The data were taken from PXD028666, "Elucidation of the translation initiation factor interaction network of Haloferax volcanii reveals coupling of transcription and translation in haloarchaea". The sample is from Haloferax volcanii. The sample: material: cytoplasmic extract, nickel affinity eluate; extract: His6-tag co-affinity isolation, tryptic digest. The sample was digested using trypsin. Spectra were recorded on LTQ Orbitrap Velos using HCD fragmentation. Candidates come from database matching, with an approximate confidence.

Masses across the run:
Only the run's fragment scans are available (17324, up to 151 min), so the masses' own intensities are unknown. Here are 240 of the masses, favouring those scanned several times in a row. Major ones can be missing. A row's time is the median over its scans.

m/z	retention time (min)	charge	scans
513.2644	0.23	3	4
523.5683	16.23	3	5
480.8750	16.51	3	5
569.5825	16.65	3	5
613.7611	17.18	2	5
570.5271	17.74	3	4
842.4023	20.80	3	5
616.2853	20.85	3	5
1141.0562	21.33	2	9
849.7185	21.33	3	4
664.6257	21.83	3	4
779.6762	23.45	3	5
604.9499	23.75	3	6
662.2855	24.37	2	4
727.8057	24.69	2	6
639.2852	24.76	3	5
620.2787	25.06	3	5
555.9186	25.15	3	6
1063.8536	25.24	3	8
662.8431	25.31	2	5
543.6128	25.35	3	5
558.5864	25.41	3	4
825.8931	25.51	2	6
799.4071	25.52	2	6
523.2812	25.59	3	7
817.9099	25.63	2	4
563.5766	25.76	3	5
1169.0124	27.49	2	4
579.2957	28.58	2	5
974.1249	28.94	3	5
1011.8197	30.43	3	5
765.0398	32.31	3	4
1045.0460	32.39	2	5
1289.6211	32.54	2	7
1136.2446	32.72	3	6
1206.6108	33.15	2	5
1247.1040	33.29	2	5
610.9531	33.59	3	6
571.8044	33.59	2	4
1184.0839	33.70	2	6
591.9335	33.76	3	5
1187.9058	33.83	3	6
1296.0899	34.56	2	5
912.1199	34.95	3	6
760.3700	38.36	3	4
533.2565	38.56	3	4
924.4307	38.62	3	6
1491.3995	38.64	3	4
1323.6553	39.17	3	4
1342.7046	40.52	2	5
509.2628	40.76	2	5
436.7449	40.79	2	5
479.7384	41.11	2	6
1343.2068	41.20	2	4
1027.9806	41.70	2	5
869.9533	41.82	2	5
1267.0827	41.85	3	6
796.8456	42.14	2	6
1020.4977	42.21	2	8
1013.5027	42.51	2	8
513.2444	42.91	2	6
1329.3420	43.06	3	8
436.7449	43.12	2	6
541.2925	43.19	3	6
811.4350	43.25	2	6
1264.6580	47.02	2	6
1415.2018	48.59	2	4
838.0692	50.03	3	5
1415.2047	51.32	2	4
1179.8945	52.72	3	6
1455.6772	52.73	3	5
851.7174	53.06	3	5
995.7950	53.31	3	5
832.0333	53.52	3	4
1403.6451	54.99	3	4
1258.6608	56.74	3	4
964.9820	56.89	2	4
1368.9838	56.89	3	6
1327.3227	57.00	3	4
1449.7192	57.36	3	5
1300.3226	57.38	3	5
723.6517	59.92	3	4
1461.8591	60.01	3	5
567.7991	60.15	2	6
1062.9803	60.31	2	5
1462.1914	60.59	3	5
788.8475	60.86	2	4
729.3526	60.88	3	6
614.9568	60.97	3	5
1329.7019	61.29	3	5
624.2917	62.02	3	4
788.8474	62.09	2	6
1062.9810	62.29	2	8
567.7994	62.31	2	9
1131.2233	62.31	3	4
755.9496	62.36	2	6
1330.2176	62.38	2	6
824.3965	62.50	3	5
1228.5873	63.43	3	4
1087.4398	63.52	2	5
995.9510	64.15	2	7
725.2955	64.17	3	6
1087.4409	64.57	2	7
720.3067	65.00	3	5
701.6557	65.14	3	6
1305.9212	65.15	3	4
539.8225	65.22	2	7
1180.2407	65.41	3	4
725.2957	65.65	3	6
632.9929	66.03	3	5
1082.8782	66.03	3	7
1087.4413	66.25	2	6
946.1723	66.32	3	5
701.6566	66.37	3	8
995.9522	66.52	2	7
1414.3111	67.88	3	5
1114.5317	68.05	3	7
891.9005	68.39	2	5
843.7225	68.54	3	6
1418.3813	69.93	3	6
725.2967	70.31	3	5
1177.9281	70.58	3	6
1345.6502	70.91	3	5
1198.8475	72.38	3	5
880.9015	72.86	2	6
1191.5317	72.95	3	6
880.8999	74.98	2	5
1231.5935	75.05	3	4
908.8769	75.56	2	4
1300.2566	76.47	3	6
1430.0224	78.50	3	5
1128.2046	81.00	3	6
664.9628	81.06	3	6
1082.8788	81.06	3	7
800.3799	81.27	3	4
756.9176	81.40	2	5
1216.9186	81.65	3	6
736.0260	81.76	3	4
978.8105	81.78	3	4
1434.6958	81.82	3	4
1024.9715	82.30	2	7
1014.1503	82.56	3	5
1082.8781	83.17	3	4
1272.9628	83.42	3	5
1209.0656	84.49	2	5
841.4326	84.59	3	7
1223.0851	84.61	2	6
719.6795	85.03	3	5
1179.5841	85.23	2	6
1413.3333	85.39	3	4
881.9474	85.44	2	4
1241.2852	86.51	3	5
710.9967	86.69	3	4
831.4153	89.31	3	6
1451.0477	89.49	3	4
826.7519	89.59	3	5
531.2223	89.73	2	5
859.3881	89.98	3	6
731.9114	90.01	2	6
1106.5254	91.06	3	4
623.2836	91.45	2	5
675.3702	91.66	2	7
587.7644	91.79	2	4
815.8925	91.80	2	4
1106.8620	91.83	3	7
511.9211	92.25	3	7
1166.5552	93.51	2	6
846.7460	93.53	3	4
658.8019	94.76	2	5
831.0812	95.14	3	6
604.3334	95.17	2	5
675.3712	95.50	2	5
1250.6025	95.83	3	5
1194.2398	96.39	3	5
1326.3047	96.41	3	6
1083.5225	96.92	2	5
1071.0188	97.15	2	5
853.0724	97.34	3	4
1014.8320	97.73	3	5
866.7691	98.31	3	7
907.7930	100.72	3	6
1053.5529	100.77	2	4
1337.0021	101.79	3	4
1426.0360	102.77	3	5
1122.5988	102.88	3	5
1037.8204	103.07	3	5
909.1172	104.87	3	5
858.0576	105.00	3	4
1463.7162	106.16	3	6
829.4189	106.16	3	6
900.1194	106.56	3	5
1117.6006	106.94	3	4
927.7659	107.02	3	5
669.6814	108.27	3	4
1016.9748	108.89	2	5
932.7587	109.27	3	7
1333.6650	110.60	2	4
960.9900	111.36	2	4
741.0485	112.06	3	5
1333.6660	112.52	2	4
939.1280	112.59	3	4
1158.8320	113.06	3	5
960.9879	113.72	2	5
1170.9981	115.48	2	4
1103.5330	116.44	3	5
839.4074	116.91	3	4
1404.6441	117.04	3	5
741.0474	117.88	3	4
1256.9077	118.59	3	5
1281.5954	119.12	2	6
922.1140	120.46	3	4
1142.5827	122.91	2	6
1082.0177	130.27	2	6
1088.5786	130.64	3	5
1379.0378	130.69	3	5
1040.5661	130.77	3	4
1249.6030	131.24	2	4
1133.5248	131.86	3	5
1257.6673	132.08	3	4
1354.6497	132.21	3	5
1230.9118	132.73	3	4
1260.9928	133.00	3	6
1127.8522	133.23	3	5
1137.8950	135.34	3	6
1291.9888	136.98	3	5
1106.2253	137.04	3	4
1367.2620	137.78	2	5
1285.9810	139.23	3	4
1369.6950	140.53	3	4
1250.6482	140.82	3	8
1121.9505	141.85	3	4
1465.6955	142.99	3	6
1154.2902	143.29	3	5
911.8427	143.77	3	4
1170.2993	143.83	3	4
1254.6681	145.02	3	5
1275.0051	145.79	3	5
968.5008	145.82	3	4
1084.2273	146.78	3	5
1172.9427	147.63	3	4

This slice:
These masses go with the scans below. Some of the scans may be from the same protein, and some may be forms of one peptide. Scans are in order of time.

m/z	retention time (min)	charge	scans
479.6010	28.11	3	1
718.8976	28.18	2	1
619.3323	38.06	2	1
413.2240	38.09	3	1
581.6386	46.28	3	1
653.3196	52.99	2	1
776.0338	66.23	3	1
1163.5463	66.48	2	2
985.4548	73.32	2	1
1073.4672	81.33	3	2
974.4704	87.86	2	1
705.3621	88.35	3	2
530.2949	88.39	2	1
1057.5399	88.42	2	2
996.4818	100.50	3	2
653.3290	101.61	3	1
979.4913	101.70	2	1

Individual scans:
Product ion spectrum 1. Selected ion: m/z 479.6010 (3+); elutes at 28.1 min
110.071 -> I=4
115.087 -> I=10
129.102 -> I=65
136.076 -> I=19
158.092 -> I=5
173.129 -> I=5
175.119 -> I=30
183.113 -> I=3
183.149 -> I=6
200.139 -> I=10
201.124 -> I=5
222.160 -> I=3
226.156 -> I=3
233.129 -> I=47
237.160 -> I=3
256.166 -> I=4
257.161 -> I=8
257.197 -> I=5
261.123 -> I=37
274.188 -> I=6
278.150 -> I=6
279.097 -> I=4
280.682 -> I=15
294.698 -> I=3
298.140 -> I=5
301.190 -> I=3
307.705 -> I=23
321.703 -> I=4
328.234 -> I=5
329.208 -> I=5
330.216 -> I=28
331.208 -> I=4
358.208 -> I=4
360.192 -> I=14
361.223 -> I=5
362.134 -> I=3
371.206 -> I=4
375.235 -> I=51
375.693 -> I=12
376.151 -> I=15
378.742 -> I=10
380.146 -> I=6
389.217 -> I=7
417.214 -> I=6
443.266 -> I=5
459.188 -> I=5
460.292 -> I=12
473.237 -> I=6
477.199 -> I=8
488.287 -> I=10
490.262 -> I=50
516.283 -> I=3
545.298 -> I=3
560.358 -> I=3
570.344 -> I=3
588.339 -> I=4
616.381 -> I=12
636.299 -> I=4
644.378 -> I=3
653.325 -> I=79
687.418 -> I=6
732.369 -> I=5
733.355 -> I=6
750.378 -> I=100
Interpretation: AKKPYVPYDTVR
Estimated confidence: very strong
Lower-ranked matches: none
Source protein: Transcriptional regulator (FQA18_17945, A0A558FYM5)
Annotated peaks:
136.076 imm(Y)
158.092 y1-NH3
173.129 internal TV-CO
175.119 y1
183.113 b2-NH3
200.139 b2
201.124 internal TV
226.156 internal KP
233.129 internal PY-CO
257.161 y2-NH3
257.197 internal KK
261.123 internal PY
274.188 y2
279.097 internal YD
328.234 b3
358.208 y3-NH3
360.192 internal PYV
362.134 internal YDT-H2O
375.235 y3
375.693 y6^2+
376.151 internal PYD
380.146 internal YDT
389.217 internal KPY
473.237 y4-NH3
477.199 internal PYDT
488.287 internal KPYV
490.262 y4
570.344 b5-H2O
636.299 y5-NH3
653.325 y5
687.418 b6
732.369 y6-H2O
733.355 y6-NH3
750.378 y6

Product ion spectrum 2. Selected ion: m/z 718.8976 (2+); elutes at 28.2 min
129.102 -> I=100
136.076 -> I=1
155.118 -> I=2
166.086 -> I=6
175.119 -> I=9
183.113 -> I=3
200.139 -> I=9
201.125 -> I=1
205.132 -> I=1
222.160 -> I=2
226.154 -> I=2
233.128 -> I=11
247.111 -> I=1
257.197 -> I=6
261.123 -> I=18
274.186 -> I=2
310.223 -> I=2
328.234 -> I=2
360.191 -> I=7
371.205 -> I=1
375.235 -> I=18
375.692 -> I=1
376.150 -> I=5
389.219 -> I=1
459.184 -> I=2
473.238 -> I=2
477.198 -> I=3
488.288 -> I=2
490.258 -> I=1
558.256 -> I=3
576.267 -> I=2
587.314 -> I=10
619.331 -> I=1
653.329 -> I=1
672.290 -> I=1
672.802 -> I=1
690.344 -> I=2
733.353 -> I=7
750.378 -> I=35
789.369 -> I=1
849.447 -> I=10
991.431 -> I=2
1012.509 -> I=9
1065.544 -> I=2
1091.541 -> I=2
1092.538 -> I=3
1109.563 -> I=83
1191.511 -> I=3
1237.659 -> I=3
The same neutral mass as scan 1, in a different charge state and at about the same time. Shared peaks include that scan's b3, y1, y2, y3, y4, y5, y6 and y6^2+.
Interpretation: AKKPYVPYDTVR
Estimated confidence: very strong
Lower-ranked matches: none
Source protein: Transcriptional regulator (FQA18_17945, A0A558FYM5)
Annotated peaks:
136.076 imm(Y)
175.119 y1
183.113 b2-NH3
200.139 b2
201.125 internal TV
226.154 internal KP
233.128 internal PY-CO
257.197 internal KK
261.123 internal PY
274.186 y2
310.223 b3-H2O
328.234 b3
360.191 internal PYV
375.235 y3
375.692 y6^2+
376.150 internal PYD
389.219 internal KPY
473.238 y4-NH3
477.198 internal PYDT
488.288 internal KPYV
490.258 y4
576.267 internal PYDTV
619.331 y10^2+
653.329 y5
733.353 y6-NH3
750.378 y6
849.447 y7
1012.509 y8
1091.541 y9-H2O
1092.538 y9-NH3
1109.563 y9
1237.659 y10

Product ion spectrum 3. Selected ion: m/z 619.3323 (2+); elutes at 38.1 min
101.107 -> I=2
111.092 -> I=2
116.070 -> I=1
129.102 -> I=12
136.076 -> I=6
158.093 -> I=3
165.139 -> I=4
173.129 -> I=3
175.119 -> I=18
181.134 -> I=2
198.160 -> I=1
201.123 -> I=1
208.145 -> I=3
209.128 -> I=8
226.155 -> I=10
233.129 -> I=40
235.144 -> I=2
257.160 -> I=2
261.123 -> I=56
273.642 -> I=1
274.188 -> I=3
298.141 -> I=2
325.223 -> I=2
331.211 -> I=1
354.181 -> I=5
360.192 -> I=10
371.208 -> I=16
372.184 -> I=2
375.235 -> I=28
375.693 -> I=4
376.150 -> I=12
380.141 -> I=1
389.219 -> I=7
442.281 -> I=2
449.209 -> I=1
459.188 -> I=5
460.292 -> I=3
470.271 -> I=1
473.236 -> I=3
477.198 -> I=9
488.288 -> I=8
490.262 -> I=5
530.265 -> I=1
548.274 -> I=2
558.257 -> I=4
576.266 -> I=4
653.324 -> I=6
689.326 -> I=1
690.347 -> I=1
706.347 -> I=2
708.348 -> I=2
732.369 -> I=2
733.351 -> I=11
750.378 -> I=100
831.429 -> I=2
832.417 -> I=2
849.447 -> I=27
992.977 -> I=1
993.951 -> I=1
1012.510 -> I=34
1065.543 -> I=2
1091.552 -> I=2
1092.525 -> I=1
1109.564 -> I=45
Relative to scan 2, the neutral mass is about 199.13 Da lighter. Shared peaks include scan 2's y3, y4, y5, y6, y6^2+, y7, y8 and y9.
Interpretation: KPYVPYDTVR
Estimated confidence: very strong
Lower-ranked matches: none
Source protein: Transcriptional regulator (FQA18_17945, A0A558FYM5)
Annotated peaks:
101.107 a1
136.076 imm(Y)
158.093 y1-NH3
173.129 internal TV-CO
175.119 y1
198.160 a2
201.123 internal TV
208.145 b2-H2O
209.128 b2-NH3
226.155 b2
233.129 internal PY-CO
257.160 y2-NH3
261.123 internal PY
274.188 y2
360.192 internal PYV
371.208 b3-H2O
375.235 y3
375.693 y6^2+
376.150 internal PYD
389.219 b3
460.292 a4
473.236 y4-NH3
477.198 internal PYDT
488.288 b4
490.262 y4
576.266 internal PYDTV
653.324 y5
732.369 y6-H2O
733.351 y6-NH3
750.378 y6
831.429 y7-H2O
832.417 y7-NH3
849.447 y7
1012.510 y8
1091.552 y9-H2O
1109.564 y9

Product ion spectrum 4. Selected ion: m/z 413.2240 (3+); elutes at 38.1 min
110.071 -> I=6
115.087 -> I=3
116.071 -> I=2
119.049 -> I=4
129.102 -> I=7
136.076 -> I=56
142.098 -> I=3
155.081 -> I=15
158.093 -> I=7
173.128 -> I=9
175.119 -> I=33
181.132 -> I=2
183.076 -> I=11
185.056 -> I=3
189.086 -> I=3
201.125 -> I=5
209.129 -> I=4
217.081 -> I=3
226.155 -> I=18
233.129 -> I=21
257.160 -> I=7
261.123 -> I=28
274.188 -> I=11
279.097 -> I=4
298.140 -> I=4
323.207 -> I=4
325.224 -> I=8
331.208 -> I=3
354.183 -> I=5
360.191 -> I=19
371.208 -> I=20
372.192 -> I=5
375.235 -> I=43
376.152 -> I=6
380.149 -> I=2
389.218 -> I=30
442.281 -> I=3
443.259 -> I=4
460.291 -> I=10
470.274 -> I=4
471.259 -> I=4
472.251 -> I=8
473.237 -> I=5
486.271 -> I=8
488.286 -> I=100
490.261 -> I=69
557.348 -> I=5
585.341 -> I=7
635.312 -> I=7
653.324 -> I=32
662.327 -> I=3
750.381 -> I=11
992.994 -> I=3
The same neutral mass as scan 3, at another charge and at about the same time. Shared peaks include scan 3's b3, b4, y1, y2, y3, y4, y5 and y6.
Interpretation: KPYVPYDTVR
Estimated confidence: very strong
Lower-ranked matches: none
Source protein: Transcriptional regulator (FQA18_17945, A0A558FYM5)
Annotated peaks:
136.076 imm(Y)
158.093 y1-NH3
173.128 internal TV-CO
175.119 y1
189.086 internal DT-CO
201.125 internal TV
209.129 b2-NH3
217.081 internal DT
226.155 b2
233.129 internal PY-CO
257.160 y2-NH3
261.123 internal PY
274.188 y2
279.097 internal YD
360.191 internal PYV
371.208 b3-H2O
372.192 b3-NH3
375.235 y3
376.152 internal PYD
389.218 b3
460.291 a4
470.274 b4-H2O
471.259 b4-NH3
472.251 y4-H2O
473.237 y4-NH3
488.286 b4
490.261 y4
557.348 a5
585.341 b5
635.312 y5-H2O
653.324 y5
750.381 y6

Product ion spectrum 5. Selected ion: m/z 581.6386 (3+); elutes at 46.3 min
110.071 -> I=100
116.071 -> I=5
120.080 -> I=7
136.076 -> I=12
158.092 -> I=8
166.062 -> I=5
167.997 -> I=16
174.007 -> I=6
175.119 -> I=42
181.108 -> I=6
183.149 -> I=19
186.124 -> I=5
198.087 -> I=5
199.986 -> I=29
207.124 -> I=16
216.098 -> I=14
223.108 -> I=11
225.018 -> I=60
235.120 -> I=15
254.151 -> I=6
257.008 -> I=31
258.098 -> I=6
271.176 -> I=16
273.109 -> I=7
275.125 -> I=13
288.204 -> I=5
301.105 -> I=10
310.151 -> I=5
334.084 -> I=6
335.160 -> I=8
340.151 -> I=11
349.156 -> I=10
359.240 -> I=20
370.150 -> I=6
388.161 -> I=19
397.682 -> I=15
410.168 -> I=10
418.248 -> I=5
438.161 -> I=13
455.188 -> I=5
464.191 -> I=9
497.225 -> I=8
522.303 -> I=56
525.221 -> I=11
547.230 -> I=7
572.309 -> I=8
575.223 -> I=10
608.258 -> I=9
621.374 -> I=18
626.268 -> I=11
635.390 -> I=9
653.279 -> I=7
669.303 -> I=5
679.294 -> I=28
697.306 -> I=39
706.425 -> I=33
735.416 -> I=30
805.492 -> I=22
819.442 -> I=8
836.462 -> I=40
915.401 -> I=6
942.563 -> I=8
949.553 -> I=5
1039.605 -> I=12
Interpretation: SYHHTAPITNVYAIR
Estimated confidence: very strong
Lower-ranked matches: none
Source protein: Alanine--glyoxylate aminotransferase family protein (FQA18_13340, A0A6C0UX50)
Annotated peaks:
110.071 imm(H)
136.076 imm(Y)
158.092 y1-NH3
175.119 y1
198.087 internal TN-H2O
216.098 internal TN
223.108 a2
271.176 y2-NH3
275.125 internal HH
288.204 y2
310.151 internal HTA
340.151 b6-H2O^2+
349.156 b6^2+
359.240 y3
370.150 b3-H2O
388.161 b3
397.682 b7^2+
497.225 a4
522.303 y4
525.221 b4
608.258 b5-H2O
621.374 y5
626.268 b5
679.294 b6-H2O
697.306 b6
735.416 y6
819.442 y7-NH3
836.462 y7
949.553 y8

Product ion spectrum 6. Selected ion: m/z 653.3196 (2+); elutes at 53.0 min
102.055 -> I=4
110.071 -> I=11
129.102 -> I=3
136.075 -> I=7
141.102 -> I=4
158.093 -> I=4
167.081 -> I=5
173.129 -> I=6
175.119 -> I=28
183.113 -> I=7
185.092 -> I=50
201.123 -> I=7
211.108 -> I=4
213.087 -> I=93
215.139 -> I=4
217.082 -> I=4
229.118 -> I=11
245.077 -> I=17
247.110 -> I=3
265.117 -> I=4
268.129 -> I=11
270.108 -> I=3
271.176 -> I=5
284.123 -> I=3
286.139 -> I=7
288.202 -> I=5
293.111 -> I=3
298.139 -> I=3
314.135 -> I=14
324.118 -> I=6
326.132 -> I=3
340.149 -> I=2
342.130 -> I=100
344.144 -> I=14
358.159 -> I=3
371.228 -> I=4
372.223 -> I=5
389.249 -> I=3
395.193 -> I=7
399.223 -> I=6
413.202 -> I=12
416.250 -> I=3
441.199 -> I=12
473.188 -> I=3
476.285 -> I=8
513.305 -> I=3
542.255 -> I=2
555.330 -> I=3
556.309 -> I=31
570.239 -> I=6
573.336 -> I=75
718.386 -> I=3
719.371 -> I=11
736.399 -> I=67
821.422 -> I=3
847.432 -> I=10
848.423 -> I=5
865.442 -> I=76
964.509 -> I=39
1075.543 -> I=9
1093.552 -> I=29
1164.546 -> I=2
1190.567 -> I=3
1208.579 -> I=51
Interpretation: PDEVEYPSTLR
Estimated confidence: very strong
Lower-ranked matches: none
Source protein: Transcriptional regulator (FQA18_17945, A0A558FYM5)
Annotated peaks:
102.055 imm(E)
136.075 imm(Y)
158.093 y1-NH3
175.119 y1
185.092 a2
201.123 internal EV-CO
211.108 internal EV-H2O
213.087 b2
215.139 internal TL
217.082 internal DE-CO
229.118 internal EV
245.077 internal DE
265.117 internal EY-CO
268.129 internal PST-H2O
271.176 y2-NH3
286.139 internal PST
288.202 y2
293.111 internal EY
314.135 a3
324.118 b3-H2O
326.132 internal DEV-H2O
340.149 internal EVE-H2O
342.130 b3
344.144 internal DEV
358.159 internal EVE
372.223 y3-NH3
389.249 y3
399.223 internal PSTL
413.202 a4
441.199 b4
473.188 internal DEVE
476.285 y4
555.330 y5-H2O
556.309 y5-NH3
570.239 b5
573.336 y5
718.386 y6-H2O
719.371 y6-NH3
736.399 y6
847.432 y7-H2O
848.423 y7-NH3
865.442 y7
964.509 y8
1075.543 y9-H2O
1093.552 y9
1190.567 y10-H2O
1208.579 y10

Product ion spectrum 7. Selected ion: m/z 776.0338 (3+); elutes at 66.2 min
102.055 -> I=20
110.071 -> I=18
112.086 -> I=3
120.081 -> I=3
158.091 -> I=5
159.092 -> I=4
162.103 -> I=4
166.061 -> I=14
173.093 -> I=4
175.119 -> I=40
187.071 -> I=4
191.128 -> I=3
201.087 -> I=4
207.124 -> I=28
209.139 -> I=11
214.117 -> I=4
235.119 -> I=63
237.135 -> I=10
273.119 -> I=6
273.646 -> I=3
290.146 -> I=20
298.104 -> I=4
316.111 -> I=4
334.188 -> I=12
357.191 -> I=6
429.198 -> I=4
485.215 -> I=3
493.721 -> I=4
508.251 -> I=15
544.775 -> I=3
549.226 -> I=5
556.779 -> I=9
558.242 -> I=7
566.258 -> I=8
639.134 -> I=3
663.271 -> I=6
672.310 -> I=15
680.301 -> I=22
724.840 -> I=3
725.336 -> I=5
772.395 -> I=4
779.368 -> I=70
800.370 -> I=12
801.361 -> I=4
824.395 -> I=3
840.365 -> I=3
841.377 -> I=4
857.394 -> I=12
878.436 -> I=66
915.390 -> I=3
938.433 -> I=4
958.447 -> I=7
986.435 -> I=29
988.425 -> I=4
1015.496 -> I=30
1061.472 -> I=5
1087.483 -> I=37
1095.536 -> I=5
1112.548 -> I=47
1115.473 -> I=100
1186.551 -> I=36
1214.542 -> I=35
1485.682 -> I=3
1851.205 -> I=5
Interpretation: AERWEQGEEVPHVVNFEDR
Estimated confidence: very strong
Lower-ranked matches: none
Source protein: Transcriptional regulator (FQA18_17945, A0A558FYM5)
Annotated peaks:
102.055 imm(E)
110.071 imm(H)
112.086 imm(R-NH3)
120.081 imm(F)
158.091 y1-NH3
159.092 imm(W)
173.093 a2
175.119 y1
187.071 internal GE
201.087 b2
207.124 internal PH-CO
209.139 internal HV-CO
214.117 internal VN
235.119 internal PH
237.135 internal HV
273.119 y2-NH3
290.146 y2
334.188 internal VPH
357.191 b3
429.198 b7^2+
493.721 b8^2+
508.251 y8^2+
549.226 y4-NH3
556.779 y9^2+
558.242 b9^2+
566.258 y4
663.271 y5-NH3
672.310 b5
680.301 y5
779.368 y6
800.370 b6
840.365 b7-NH3
857.394 b7
878.436 y7
986.435 b8
1015.496 y8
1087.483 a9
1112.548 y9
1115.473 b9
1186.551 a10
1214.542 b10

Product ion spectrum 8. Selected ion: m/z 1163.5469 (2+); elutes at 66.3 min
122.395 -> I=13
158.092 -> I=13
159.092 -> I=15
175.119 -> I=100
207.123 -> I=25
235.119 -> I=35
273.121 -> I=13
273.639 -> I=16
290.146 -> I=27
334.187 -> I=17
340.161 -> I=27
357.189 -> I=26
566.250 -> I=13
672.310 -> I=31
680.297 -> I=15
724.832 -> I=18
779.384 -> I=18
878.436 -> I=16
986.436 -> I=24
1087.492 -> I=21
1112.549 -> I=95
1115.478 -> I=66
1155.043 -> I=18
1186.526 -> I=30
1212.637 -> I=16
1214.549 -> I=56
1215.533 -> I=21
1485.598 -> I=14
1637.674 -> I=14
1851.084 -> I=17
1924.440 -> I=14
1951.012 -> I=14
The same neutral mass as scan 7, in a different charge state and at about the same time. Shared peaks include scan 7's b9, b10, y1, y2, y4, y5, y7 and y9.
Interpretation: AERWEQGEEVPHVVNFEDR
Estimated confidence: very strong
Lower-ranked matches: none
Source protein: Transcriptional regulator (FQA18_17945, A0A558FYM5)
Annotated peaks:
158.092 y1-NH3
159.092 imm(W)
175.119 y1
207.123 internal PH-CO
235.119 internal PH
273.121 y2-NH3
290.146 y2
334.187 internal VPH
340.161 b3-NH3
357.189 b3
566.250 y4
672.310 b5
680.297 y5
724.832 b12^2+
878.436 y7
986.436 b8
1112.549 y9
1115.478 b9
1155.043 prec-NH3^2+
1214.549 b10

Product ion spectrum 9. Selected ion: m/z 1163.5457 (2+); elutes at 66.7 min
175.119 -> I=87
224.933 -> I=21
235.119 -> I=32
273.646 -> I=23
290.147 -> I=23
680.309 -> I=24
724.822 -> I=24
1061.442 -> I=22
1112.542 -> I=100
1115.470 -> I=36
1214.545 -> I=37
The same precursor as scan 8 and at about the same time. Recurring here: scan 8's b9, b10, b12^2+, y1, y2, y5 and y9.
Interpretation: AERWEQGEEVPHVVNFEDR
Estimated confidence: strong
Lower-ranked matches: none
Source protein: Transcriptional regulator (FQA18_17945, A0A558FYM5)
Annotated peaks:
175.119 y1
235.119 internal PH
290.147 y2
680.309 y5
724.822 b12^2+
1112.542 y9
1115.470 b9
1214.545 b10

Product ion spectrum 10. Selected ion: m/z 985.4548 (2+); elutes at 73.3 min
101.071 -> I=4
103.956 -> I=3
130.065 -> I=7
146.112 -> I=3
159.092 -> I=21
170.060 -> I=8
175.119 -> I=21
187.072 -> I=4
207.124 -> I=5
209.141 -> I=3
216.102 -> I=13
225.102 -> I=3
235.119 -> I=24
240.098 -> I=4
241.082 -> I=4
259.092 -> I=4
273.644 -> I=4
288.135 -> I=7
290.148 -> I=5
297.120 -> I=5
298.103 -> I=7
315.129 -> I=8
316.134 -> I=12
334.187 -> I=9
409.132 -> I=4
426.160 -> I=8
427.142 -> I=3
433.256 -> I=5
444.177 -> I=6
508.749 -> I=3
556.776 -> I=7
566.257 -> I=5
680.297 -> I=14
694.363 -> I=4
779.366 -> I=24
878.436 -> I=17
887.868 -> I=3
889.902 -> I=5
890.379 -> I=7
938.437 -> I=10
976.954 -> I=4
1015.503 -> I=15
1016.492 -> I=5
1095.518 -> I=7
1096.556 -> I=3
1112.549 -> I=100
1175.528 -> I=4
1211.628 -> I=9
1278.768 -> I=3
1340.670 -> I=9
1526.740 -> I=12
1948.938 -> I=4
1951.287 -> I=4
Against scan 9, this peptide measures about 356.18 Da lighter. Recurring here: that scan's y1, y2, y5 and y9.
Interpretation: WEQGEEVPHVVNFEDR
Estimated confidence: very strong
Lower-ranked matches: none
Source protein: Transcriptional regulator (FQA18_17945, A0A558FYM5)
Annotated peaks:
101.071 imm(Q)
159.092 imm(W)
175.119 y1
187.072 internal GE
207.124 internal PH-CO
235.119 internal PH
241.082 internal EE-H2O
259.092 internal EE
288.135 a2
290.148 y2
297.120 internal EQG-H2O
315.129 internal EQG
316.134 b2
334.187 internal VPH
433.256 internal VPHV
556.776 y9^2+
566.257 y4
680.297 y5
694.363 internal PHVVNF
779.366 y6
878.436 y7
889.902 b15-NH3^2+
976.954 prec-NH3^2+
1015.503 y8
1095.518 y9-NH3
1112.549 y9
1211.628 y10
1340.670 y11
1526.740 y13

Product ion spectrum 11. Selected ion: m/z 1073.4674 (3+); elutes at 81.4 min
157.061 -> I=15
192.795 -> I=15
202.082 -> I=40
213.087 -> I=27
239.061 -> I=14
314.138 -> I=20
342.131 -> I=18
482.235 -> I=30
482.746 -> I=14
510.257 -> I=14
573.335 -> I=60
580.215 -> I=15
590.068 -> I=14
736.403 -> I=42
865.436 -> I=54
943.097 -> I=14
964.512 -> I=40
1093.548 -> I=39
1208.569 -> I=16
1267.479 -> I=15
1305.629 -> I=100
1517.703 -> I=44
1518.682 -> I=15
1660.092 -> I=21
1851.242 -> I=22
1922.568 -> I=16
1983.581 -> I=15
Against scan 6, the neutral mass is about 1912.76 Da heavier. Shared peaks include scan 6's y5, y6, y7, y8, y9 and y10.
Interpretation: SNEPTDTEPTHDEFTPDPDEVEYPSTLR
Estimated confidence: strong
Lower-ranked matches: none
Source protein: Transcriptional regulator (FQA18_17945, A0A558FYM5)
Annotated peaks:
202.082 b2
213.087 internal PD
342.131 internal PDE
573.335 y5
736.403 y6
865.436 y7
964.512 y8
1093.548 y9
1208.569 y10
1305.629 y11
1517.703 y13

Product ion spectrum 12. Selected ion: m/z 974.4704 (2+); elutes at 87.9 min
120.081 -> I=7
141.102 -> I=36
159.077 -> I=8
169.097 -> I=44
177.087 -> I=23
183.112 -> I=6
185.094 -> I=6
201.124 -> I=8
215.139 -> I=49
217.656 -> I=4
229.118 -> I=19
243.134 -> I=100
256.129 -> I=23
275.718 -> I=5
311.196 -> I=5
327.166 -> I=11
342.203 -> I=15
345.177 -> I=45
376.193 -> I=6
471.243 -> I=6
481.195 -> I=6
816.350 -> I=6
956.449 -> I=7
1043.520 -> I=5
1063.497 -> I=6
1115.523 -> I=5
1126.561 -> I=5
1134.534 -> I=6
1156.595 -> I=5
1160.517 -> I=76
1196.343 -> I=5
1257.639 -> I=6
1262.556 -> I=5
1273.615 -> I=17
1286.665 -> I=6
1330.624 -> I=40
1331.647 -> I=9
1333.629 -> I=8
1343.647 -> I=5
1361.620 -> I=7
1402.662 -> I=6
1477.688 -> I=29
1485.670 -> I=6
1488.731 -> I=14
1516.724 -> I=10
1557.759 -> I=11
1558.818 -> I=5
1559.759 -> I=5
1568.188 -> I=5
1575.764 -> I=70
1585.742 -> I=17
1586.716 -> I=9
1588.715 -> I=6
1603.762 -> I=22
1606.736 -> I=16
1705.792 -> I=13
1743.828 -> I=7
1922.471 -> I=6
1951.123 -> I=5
Interpretation: IEVEFGLPRDEGSSSPASA
Estimated confidence: very strong
Lower-ranked matches: none
Source protein: Transcriptional regulator (FQA18_17945, A0A558FYM5)
Annotated peaks:
120.081 imm(F)
141.102 internal PA-CO
159.077 y2-H2O
169.097 internal PA
177.087 y2
185.094 internal SP
201.124 internal EV-CO
215.139 a2
229.118 internal EV
243.134 b2
256.129 internal SPA
327.166 y4-H2O
342.203 b3
345.177 y4
471.243 b4
1156.595 b10
1160.517 y12
1273.615 y13
1330.624 y14
1477.688 y15
1488.731 a14
1516.724 b14
1575.764 a15
1585.742 b15-H2O
1586.716 b15-NH3
1588.715 y16-H2O
1603.762 b15
1606.736 y16
1705.792 y17

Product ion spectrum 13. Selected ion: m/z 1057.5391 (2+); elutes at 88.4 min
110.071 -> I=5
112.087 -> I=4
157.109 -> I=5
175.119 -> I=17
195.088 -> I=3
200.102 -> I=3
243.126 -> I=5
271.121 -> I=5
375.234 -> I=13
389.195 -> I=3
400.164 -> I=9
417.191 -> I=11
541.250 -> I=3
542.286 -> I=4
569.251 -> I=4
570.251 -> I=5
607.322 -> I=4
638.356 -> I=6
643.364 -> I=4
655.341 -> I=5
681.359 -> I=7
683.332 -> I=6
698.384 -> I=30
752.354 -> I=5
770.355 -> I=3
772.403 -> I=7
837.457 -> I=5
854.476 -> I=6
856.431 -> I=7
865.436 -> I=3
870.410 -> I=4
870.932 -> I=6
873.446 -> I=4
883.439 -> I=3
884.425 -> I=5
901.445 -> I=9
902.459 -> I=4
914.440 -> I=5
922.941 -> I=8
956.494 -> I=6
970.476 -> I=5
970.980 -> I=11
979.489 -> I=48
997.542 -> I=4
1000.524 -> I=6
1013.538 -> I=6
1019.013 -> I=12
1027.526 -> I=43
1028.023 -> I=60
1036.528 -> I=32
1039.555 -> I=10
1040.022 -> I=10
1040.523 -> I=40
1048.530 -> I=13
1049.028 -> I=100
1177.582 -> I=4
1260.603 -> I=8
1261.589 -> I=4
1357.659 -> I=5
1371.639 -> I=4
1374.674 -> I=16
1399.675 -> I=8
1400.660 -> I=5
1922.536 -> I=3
Interpretation: RMELLEEVMERPPESIR
Estimated confidence: very strong
Lower-ranked matches: none
Source protein: Transcriptional regulator (FQA18_17945, A0A558FYM5)
Annotated peaks:
112.087 imm(R-NH3)
157.109 y1-H2O
175.119 y1
271.121 b2-NH3
375.234 y3
389.195 a3
400.164 b3-NH3
417.191 b3
607.322 y10^2+
643.364 b5
681.359 y6-NH3
698.384 y6
772.403 b6
837.457 y7-NH3
854.476 y7
873.446 a7
883.439 b7-H2O
884.425 b7-NH3
901.445 b7
970.476 b16^2+
970.980 y16-NH3^2+
979.489 y16^2+
1000.524 b8
1048.530 prec-H2O^2+
1049.028 prec-NH3^2+
1260.603 b10
1399.675 b11-NH3

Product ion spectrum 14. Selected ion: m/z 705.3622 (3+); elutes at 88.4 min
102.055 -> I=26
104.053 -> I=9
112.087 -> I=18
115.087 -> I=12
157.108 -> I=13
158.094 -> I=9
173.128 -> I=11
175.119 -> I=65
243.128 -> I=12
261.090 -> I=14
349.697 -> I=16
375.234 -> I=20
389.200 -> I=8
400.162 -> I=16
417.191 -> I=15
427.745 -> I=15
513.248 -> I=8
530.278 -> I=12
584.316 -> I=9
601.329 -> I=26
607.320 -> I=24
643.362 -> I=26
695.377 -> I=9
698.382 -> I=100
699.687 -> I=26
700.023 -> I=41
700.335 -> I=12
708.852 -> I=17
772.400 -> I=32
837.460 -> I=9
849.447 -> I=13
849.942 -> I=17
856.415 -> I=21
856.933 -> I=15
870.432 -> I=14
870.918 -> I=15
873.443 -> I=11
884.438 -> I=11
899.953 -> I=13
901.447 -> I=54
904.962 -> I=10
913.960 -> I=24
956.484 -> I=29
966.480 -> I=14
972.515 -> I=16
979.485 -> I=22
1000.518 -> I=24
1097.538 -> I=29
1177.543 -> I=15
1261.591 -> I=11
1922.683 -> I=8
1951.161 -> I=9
Same neutral mass as scan 13, at another charge and at about the same time. Recurring here: that scan's b6, b7, b8, y1, y3, y6, y10^2+ and y16^2+.
Interpretation: RMELLEEVMERPPESIR
Estimated confidence: very strong
Lower-ranked matches: none
Source protein: Transcriptional regulator (FQA18_17945, A0A558FYM5)
Annotated peaks:
102.055 imm(E)
104.053 imm(M)
112.087 imm(R-NH3)
157.108 y1-H2O
158.094 y1-NH3
175.119 y1
261.090 internal ME
349.697 y6^2+
375.234 y3
389.200 a3
400.162 b3-NH3
417.191 b3
427.745 y7^2+
513.248 b4-NH3
530.278 b4
601.329 y5
607.320 y10^2+
643.362 b5
698.382 y6
699.687 prec-NH3^3+
700.023 prec-NH3^3+ M+1
700.335 b11-NH3^2+
708.852 b11^2+
772.400 b6
837.460 y7-NH3
849.447 y14^2+
849.942 y14^2+ M+1
870.432 b14^2+
873.443 a7
901.447 b7
904.962 y15-H2O^2+
972.515 a8
979.485 y16^2+
1000.518 b8
1097.538 y9-NH3

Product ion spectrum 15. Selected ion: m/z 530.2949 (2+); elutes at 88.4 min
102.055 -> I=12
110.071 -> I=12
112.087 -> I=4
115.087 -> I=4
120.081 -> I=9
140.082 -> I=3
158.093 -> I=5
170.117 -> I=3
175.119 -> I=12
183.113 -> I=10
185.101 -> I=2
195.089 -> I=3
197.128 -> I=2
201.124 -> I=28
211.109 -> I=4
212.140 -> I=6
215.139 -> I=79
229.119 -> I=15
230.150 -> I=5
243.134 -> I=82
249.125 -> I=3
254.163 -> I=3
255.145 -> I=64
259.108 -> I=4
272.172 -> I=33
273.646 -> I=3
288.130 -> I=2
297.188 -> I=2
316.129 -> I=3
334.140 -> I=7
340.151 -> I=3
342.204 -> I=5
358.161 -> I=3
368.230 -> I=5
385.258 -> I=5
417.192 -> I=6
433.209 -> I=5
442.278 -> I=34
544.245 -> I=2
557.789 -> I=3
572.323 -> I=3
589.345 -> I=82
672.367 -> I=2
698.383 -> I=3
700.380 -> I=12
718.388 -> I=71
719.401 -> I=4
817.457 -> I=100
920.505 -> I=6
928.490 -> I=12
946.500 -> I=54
Against scan 12, this peptide measures about 888.35 Da lighter. Recurring here: scan 12's b2 and b3. Moved by the same mass: scan 12's y12 to 272.172 (y2 here), y13 to 385.258 (y3 here), y14 to 442.278 (y4 here), y15 to 589.345 (y5 here), y16 to 718.388 (y6 here).
Interpretation: IEVEFGLPR
Estimated confidence: very strong
Lower-ranked matches: none
Source protein: Transcriptional regulator (FQA18_17945, A0A558FYM5)
Annotated peaks:
102.055 imm(E)
112.087 imm(R-NH3)
120.081 imm(F)
158.093 y1-NH3
175.119 y1
201.124 internal EV-CO
211.109 internal EV-H2O
215.139 a2
229.119 internal EV
243.134 b2
254.163 y2-H2O
255.145 y2-NH3
272.172 y2
316.129 internal EFG-H2O
334.140 internal EFG
340.151 internal EVE-H2O
342.204 b3
358.161 internal EVE
368.230 y3-NH3
385.258 y3
433.209 internal VEFG
442.278 y4
572.323 y5-NH3
589.345 y5
700.380 y6-H2O
718.388 y6
817.457 y7
928.490 y8-H2O
946.500 y8

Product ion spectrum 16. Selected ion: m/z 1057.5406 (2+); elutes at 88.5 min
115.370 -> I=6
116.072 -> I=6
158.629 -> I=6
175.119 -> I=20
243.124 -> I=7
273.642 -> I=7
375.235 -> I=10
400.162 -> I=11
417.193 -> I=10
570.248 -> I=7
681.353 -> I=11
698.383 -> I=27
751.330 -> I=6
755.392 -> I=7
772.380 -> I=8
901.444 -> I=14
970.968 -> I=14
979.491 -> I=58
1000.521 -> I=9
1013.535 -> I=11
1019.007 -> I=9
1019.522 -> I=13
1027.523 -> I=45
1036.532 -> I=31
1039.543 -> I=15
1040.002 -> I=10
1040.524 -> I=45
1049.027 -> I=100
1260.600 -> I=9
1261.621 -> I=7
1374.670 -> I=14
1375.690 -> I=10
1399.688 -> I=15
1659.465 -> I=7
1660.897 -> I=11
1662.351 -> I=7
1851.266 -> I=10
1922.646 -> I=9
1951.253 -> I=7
Same neutral mass as scan 14, in a different charge state and at about the same time. Recurring here: that scan's b3, b7, b8, y1, y3, y6 and y16^2+.
Interpretation: RMELLEEVMERPPESIR
Estimated confidence: very strong
Lower-ranked matches: none
Source protein: Transcriptional regulator (FQA18_17945, A0A558FYM5)
Annotated peaks:
175.119 y1
375.235 y3
400.162 b3-NH3
417.193 b3
681.353 y6-NH3
698.383 y6
901.444 b7
970.968 y16-NH3^2+
979.491 y16^2+
1000.521 b8
1049.027 prec-NH3^2+
1260.600 b10
1399.688 b11-NH3

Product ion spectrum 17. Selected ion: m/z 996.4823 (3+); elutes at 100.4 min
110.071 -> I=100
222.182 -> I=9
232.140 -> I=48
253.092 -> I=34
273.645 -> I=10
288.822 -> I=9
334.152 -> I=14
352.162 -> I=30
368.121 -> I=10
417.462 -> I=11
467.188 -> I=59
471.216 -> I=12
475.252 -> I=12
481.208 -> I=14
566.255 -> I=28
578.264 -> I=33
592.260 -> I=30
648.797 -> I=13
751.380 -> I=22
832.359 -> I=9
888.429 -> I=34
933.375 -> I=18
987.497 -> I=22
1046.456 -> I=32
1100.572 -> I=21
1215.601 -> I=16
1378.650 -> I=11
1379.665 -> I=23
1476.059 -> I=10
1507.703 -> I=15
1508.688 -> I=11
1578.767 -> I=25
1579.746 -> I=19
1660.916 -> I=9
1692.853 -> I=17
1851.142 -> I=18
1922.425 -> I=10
Interpretation: DVHDVHDDLHLLAEYDIVHFEKDGR
Estimated confidence: very strong
Lower-ranked matches: none
Source protein: Transcriptional regulator (FQA18_17945, A0A558FYM5)
Annotated peaks:
110.071 imm(H)
232.140 y2
253.092 internal HD
334.152 b3-H2O
352.162 b3
368.121 internal HDD
467.188 b4
566.255 b5
592.260 b10^2+
648.797 b11^2+
751.380 y6
888.429 y7
933.375 b8
987.497 y8
1046.456 b9
1100.572 y9
1215.601 y10
1378.650 y11
1507.703 y12
1578.767 y13

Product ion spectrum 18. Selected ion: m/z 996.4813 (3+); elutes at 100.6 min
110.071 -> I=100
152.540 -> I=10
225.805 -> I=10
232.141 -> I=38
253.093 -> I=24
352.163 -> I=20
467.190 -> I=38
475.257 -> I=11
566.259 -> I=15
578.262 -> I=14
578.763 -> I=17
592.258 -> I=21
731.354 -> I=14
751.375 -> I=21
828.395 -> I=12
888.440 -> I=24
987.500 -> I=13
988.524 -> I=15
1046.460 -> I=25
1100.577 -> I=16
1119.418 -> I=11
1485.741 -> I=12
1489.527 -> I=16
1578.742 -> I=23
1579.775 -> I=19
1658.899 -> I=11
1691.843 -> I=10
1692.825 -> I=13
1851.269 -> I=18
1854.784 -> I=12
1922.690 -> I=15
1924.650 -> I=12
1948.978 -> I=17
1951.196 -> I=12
Same precursor as scan 17 and at about the same time. Shared peaks include scan 17's b9, b10^2+, y2, y6, y7, y8, y9 and y13.
Interpretation: DVHDVHDDLHLLAEYDIVHFEKDGR
Estimated confidence: very strong
Lower-ranked matches: none
Source protein: Transcriptional regulator (FQA18_17945, A0A558FYM5)
Annotated peaks:
110.071 imm(H)
232.141 y2
253.093 internal HD
352.163 b3
467.190 b4
475.257 y4
566.259 b5
592.258 b10^2+
751.375 y6
888.440 y7
987.500 y8
1046.460 b9
1100.577 y9
1578.742 y13
1691.843 y14

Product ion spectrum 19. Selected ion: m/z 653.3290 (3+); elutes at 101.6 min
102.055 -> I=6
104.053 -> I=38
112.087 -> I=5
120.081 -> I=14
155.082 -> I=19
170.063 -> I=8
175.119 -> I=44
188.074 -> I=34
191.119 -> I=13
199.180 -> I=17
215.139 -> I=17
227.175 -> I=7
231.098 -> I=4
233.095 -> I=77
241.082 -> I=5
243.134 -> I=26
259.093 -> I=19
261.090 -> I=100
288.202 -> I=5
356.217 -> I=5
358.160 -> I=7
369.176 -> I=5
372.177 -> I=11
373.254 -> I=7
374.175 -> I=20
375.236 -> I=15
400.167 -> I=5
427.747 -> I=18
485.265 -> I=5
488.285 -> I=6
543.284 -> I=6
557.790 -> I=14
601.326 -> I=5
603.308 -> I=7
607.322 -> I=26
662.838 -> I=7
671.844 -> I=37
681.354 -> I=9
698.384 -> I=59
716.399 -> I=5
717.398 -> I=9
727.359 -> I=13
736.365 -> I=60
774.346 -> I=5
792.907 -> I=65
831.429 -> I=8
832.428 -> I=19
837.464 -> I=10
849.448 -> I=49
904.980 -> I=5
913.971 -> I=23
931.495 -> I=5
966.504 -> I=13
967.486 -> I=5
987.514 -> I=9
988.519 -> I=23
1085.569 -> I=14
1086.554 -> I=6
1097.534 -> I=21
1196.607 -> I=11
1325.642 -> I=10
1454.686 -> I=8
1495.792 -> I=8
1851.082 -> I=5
Compared with scan 13, this peptide measures about 156.10 Da lighter. The peaks in common include scan 13's y1, y3, y6 and y10^2+. Shifted by that mass: that scan's b3 to 261.090 (b2 here).
Interpretation: MELLEEVMERPPESIR
Estimated confidence: very strong
Lower-ranked matches: none
Source protein: Transcriptional regulator (FQA18_17945, A0A558FYM5)
Annotated peaks:
102.055 imm(E)
104.053 imm(M)
112.087 imm(R-NH3)
175.119 y1
199.180 internal LL-CO
215.139 internal EL-CO
227.175 internal LL
231.098 internal EE-CO
233.095 a2
241.082 internal EE-H2O
243.134 internal EL
259.093 internal EE
261.090 b2
288.202 y2
356.217 internal ELL
358.160 internal EEV
372.177 internal LEE
374.175 b3
375.236 y3
427.747 y7^2+
485.265 internal ELLE
557.790 y9^2+
601.326 y5
607.322 y10^2+
662.838 y11-H2O^2+
671.844 y11^2+
681.354 y6-NH3
698.384 y6
727.359 y12-H2O^2+
736.365 y12^2+
792.907 y13^2+
837.464 y7-NH3
849.448 y14^2+
913.971 y15^2+
966.504 y8-NH3
1097.534 y9-NH3
1196.607 y10-NH3
1325.642 y11-NH3
Probable co-eluting peptide: AFPGVDLDDVVR (2+, m/z 651.84): y3 373.254, y4 488.285, y5 603.308, y6 716.399, y9 987.514

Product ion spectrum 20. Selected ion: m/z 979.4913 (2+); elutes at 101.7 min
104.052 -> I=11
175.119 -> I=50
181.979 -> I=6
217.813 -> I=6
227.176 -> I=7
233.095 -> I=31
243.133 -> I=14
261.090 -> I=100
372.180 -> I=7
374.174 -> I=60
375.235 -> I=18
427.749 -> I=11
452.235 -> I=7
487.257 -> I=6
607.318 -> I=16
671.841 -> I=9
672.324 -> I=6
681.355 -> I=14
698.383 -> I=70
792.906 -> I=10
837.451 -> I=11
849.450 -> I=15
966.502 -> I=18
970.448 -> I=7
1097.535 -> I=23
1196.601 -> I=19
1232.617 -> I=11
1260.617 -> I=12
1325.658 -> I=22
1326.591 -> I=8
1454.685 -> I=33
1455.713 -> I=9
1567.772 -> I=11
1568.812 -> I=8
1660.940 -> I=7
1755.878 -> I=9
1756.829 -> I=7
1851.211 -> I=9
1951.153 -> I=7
Same neutral mass as scan 19, in a different charge state and at about the same time. Shared peaks include that scan's b3, y1, y3, y6, y10^2+, y11^2+, y13^2+ and y14^2+.
Interpretation: MELLEEVMERPPESIR
Estimated confidence: very strong
Lower-ranked matches: none
Source protein: Transcriptional regulator (FQA18_17945, A0A558FYM5)
Annotated peaks:
104.052 imm(M)
175.119 y1
227.176 internal LL
233.095 a2
243.133 internal EL
261.090 b2
374.174 b3
375.235 y3
487.257 b4
607.318 y10^2+
671.841 y11^2+
681.355 y6-NH3
698.383 y6
792.906 y13^2+
837.451 y7-NH3
849.450 y14^2+
966.502 y8-NH3
1097.535 y9-NH3
1196.601 y10-NH3
1325.658 y11-NH3
1567.772 y13-NH3

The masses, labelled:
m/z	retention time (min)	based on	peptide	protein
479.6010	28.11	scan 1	AKKPYVPYDTVR	Transcriptional regulator (A0A558FYM5)
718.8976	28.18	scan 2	AKKPYVPYDTVR	Transcriptional regulator (A0A558FYM5)
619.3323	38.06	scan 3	KPYVPYDTVR	Transcriptional regulator (A0A558FYM5)
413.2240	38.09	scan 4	KPYVPYDTVR	Transcriptional regulator (A0A558FYM5)
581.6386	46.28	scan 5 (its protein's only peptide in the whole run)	SYHHTAPITNVYAIR	Alanine--glyoxylate aminotransferase family protein (A0A6C0UX50) (rests on one peptide)
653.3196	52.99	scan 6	PDEVEYPSTLR	Transcriptional regulator (A0A558FYM5)
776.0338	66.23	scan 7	AERWEQGEEVPHVVNFEDR	Transcriptional regulator (A0A558FYM5)
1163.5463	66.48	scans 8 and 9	AERWEQGEEVPHVVNFEDR	Transcriptional regulator (A0A558FYM5)
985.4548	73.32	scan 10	WEQGEEVPHVVNFEDR	Transcriptional regulator (A0A558FYM5)
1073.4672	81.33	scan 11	SNEPTDTEPTHDEFTPDPDEVEYPSTLR	Transcriptional regulator (A0A558FYM5)
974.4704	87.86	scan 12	IEVEFGLPRDEGSSSPASA	Transcriptional regulator (A0A558FYM5)
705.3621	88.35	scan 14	RMELLEEVMERPPESIR	Transcriptional regulator (A0A558FYM5)
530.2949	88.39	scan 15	IEVEFGLPR	Transcriptional regulator (A0A558FYM5)
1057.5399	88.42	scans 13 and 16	RMELLEEVMERPPESIR	Transcriptional regulator (A0A558FYM5)
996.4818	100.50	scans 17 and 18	DVHDVHDDLHLLAEYDIVHFEKDGR	Transcriptional regulator (A0A558FYM5)
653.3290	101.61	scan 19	MELLEEVMERPPESIR	Transcriptional regulator (A0A558FYM5)
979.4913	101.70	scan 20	MELLEEVMERPPESIR	Transcriptional regulator (A0A558FYM5)

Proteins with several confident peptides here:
- Scans 1, 2, 3, 4, 6, 7, 8, 9, 10, 11, 12, 13, 14, 15, 16, 17, 18, 19 and 20: 11 peptides of Transcriptional regulator (FQA18_17945, A0A558FYM5). These scans cover residues 2-29, 46-64, 75-91 and 100-155 of its 155 residues.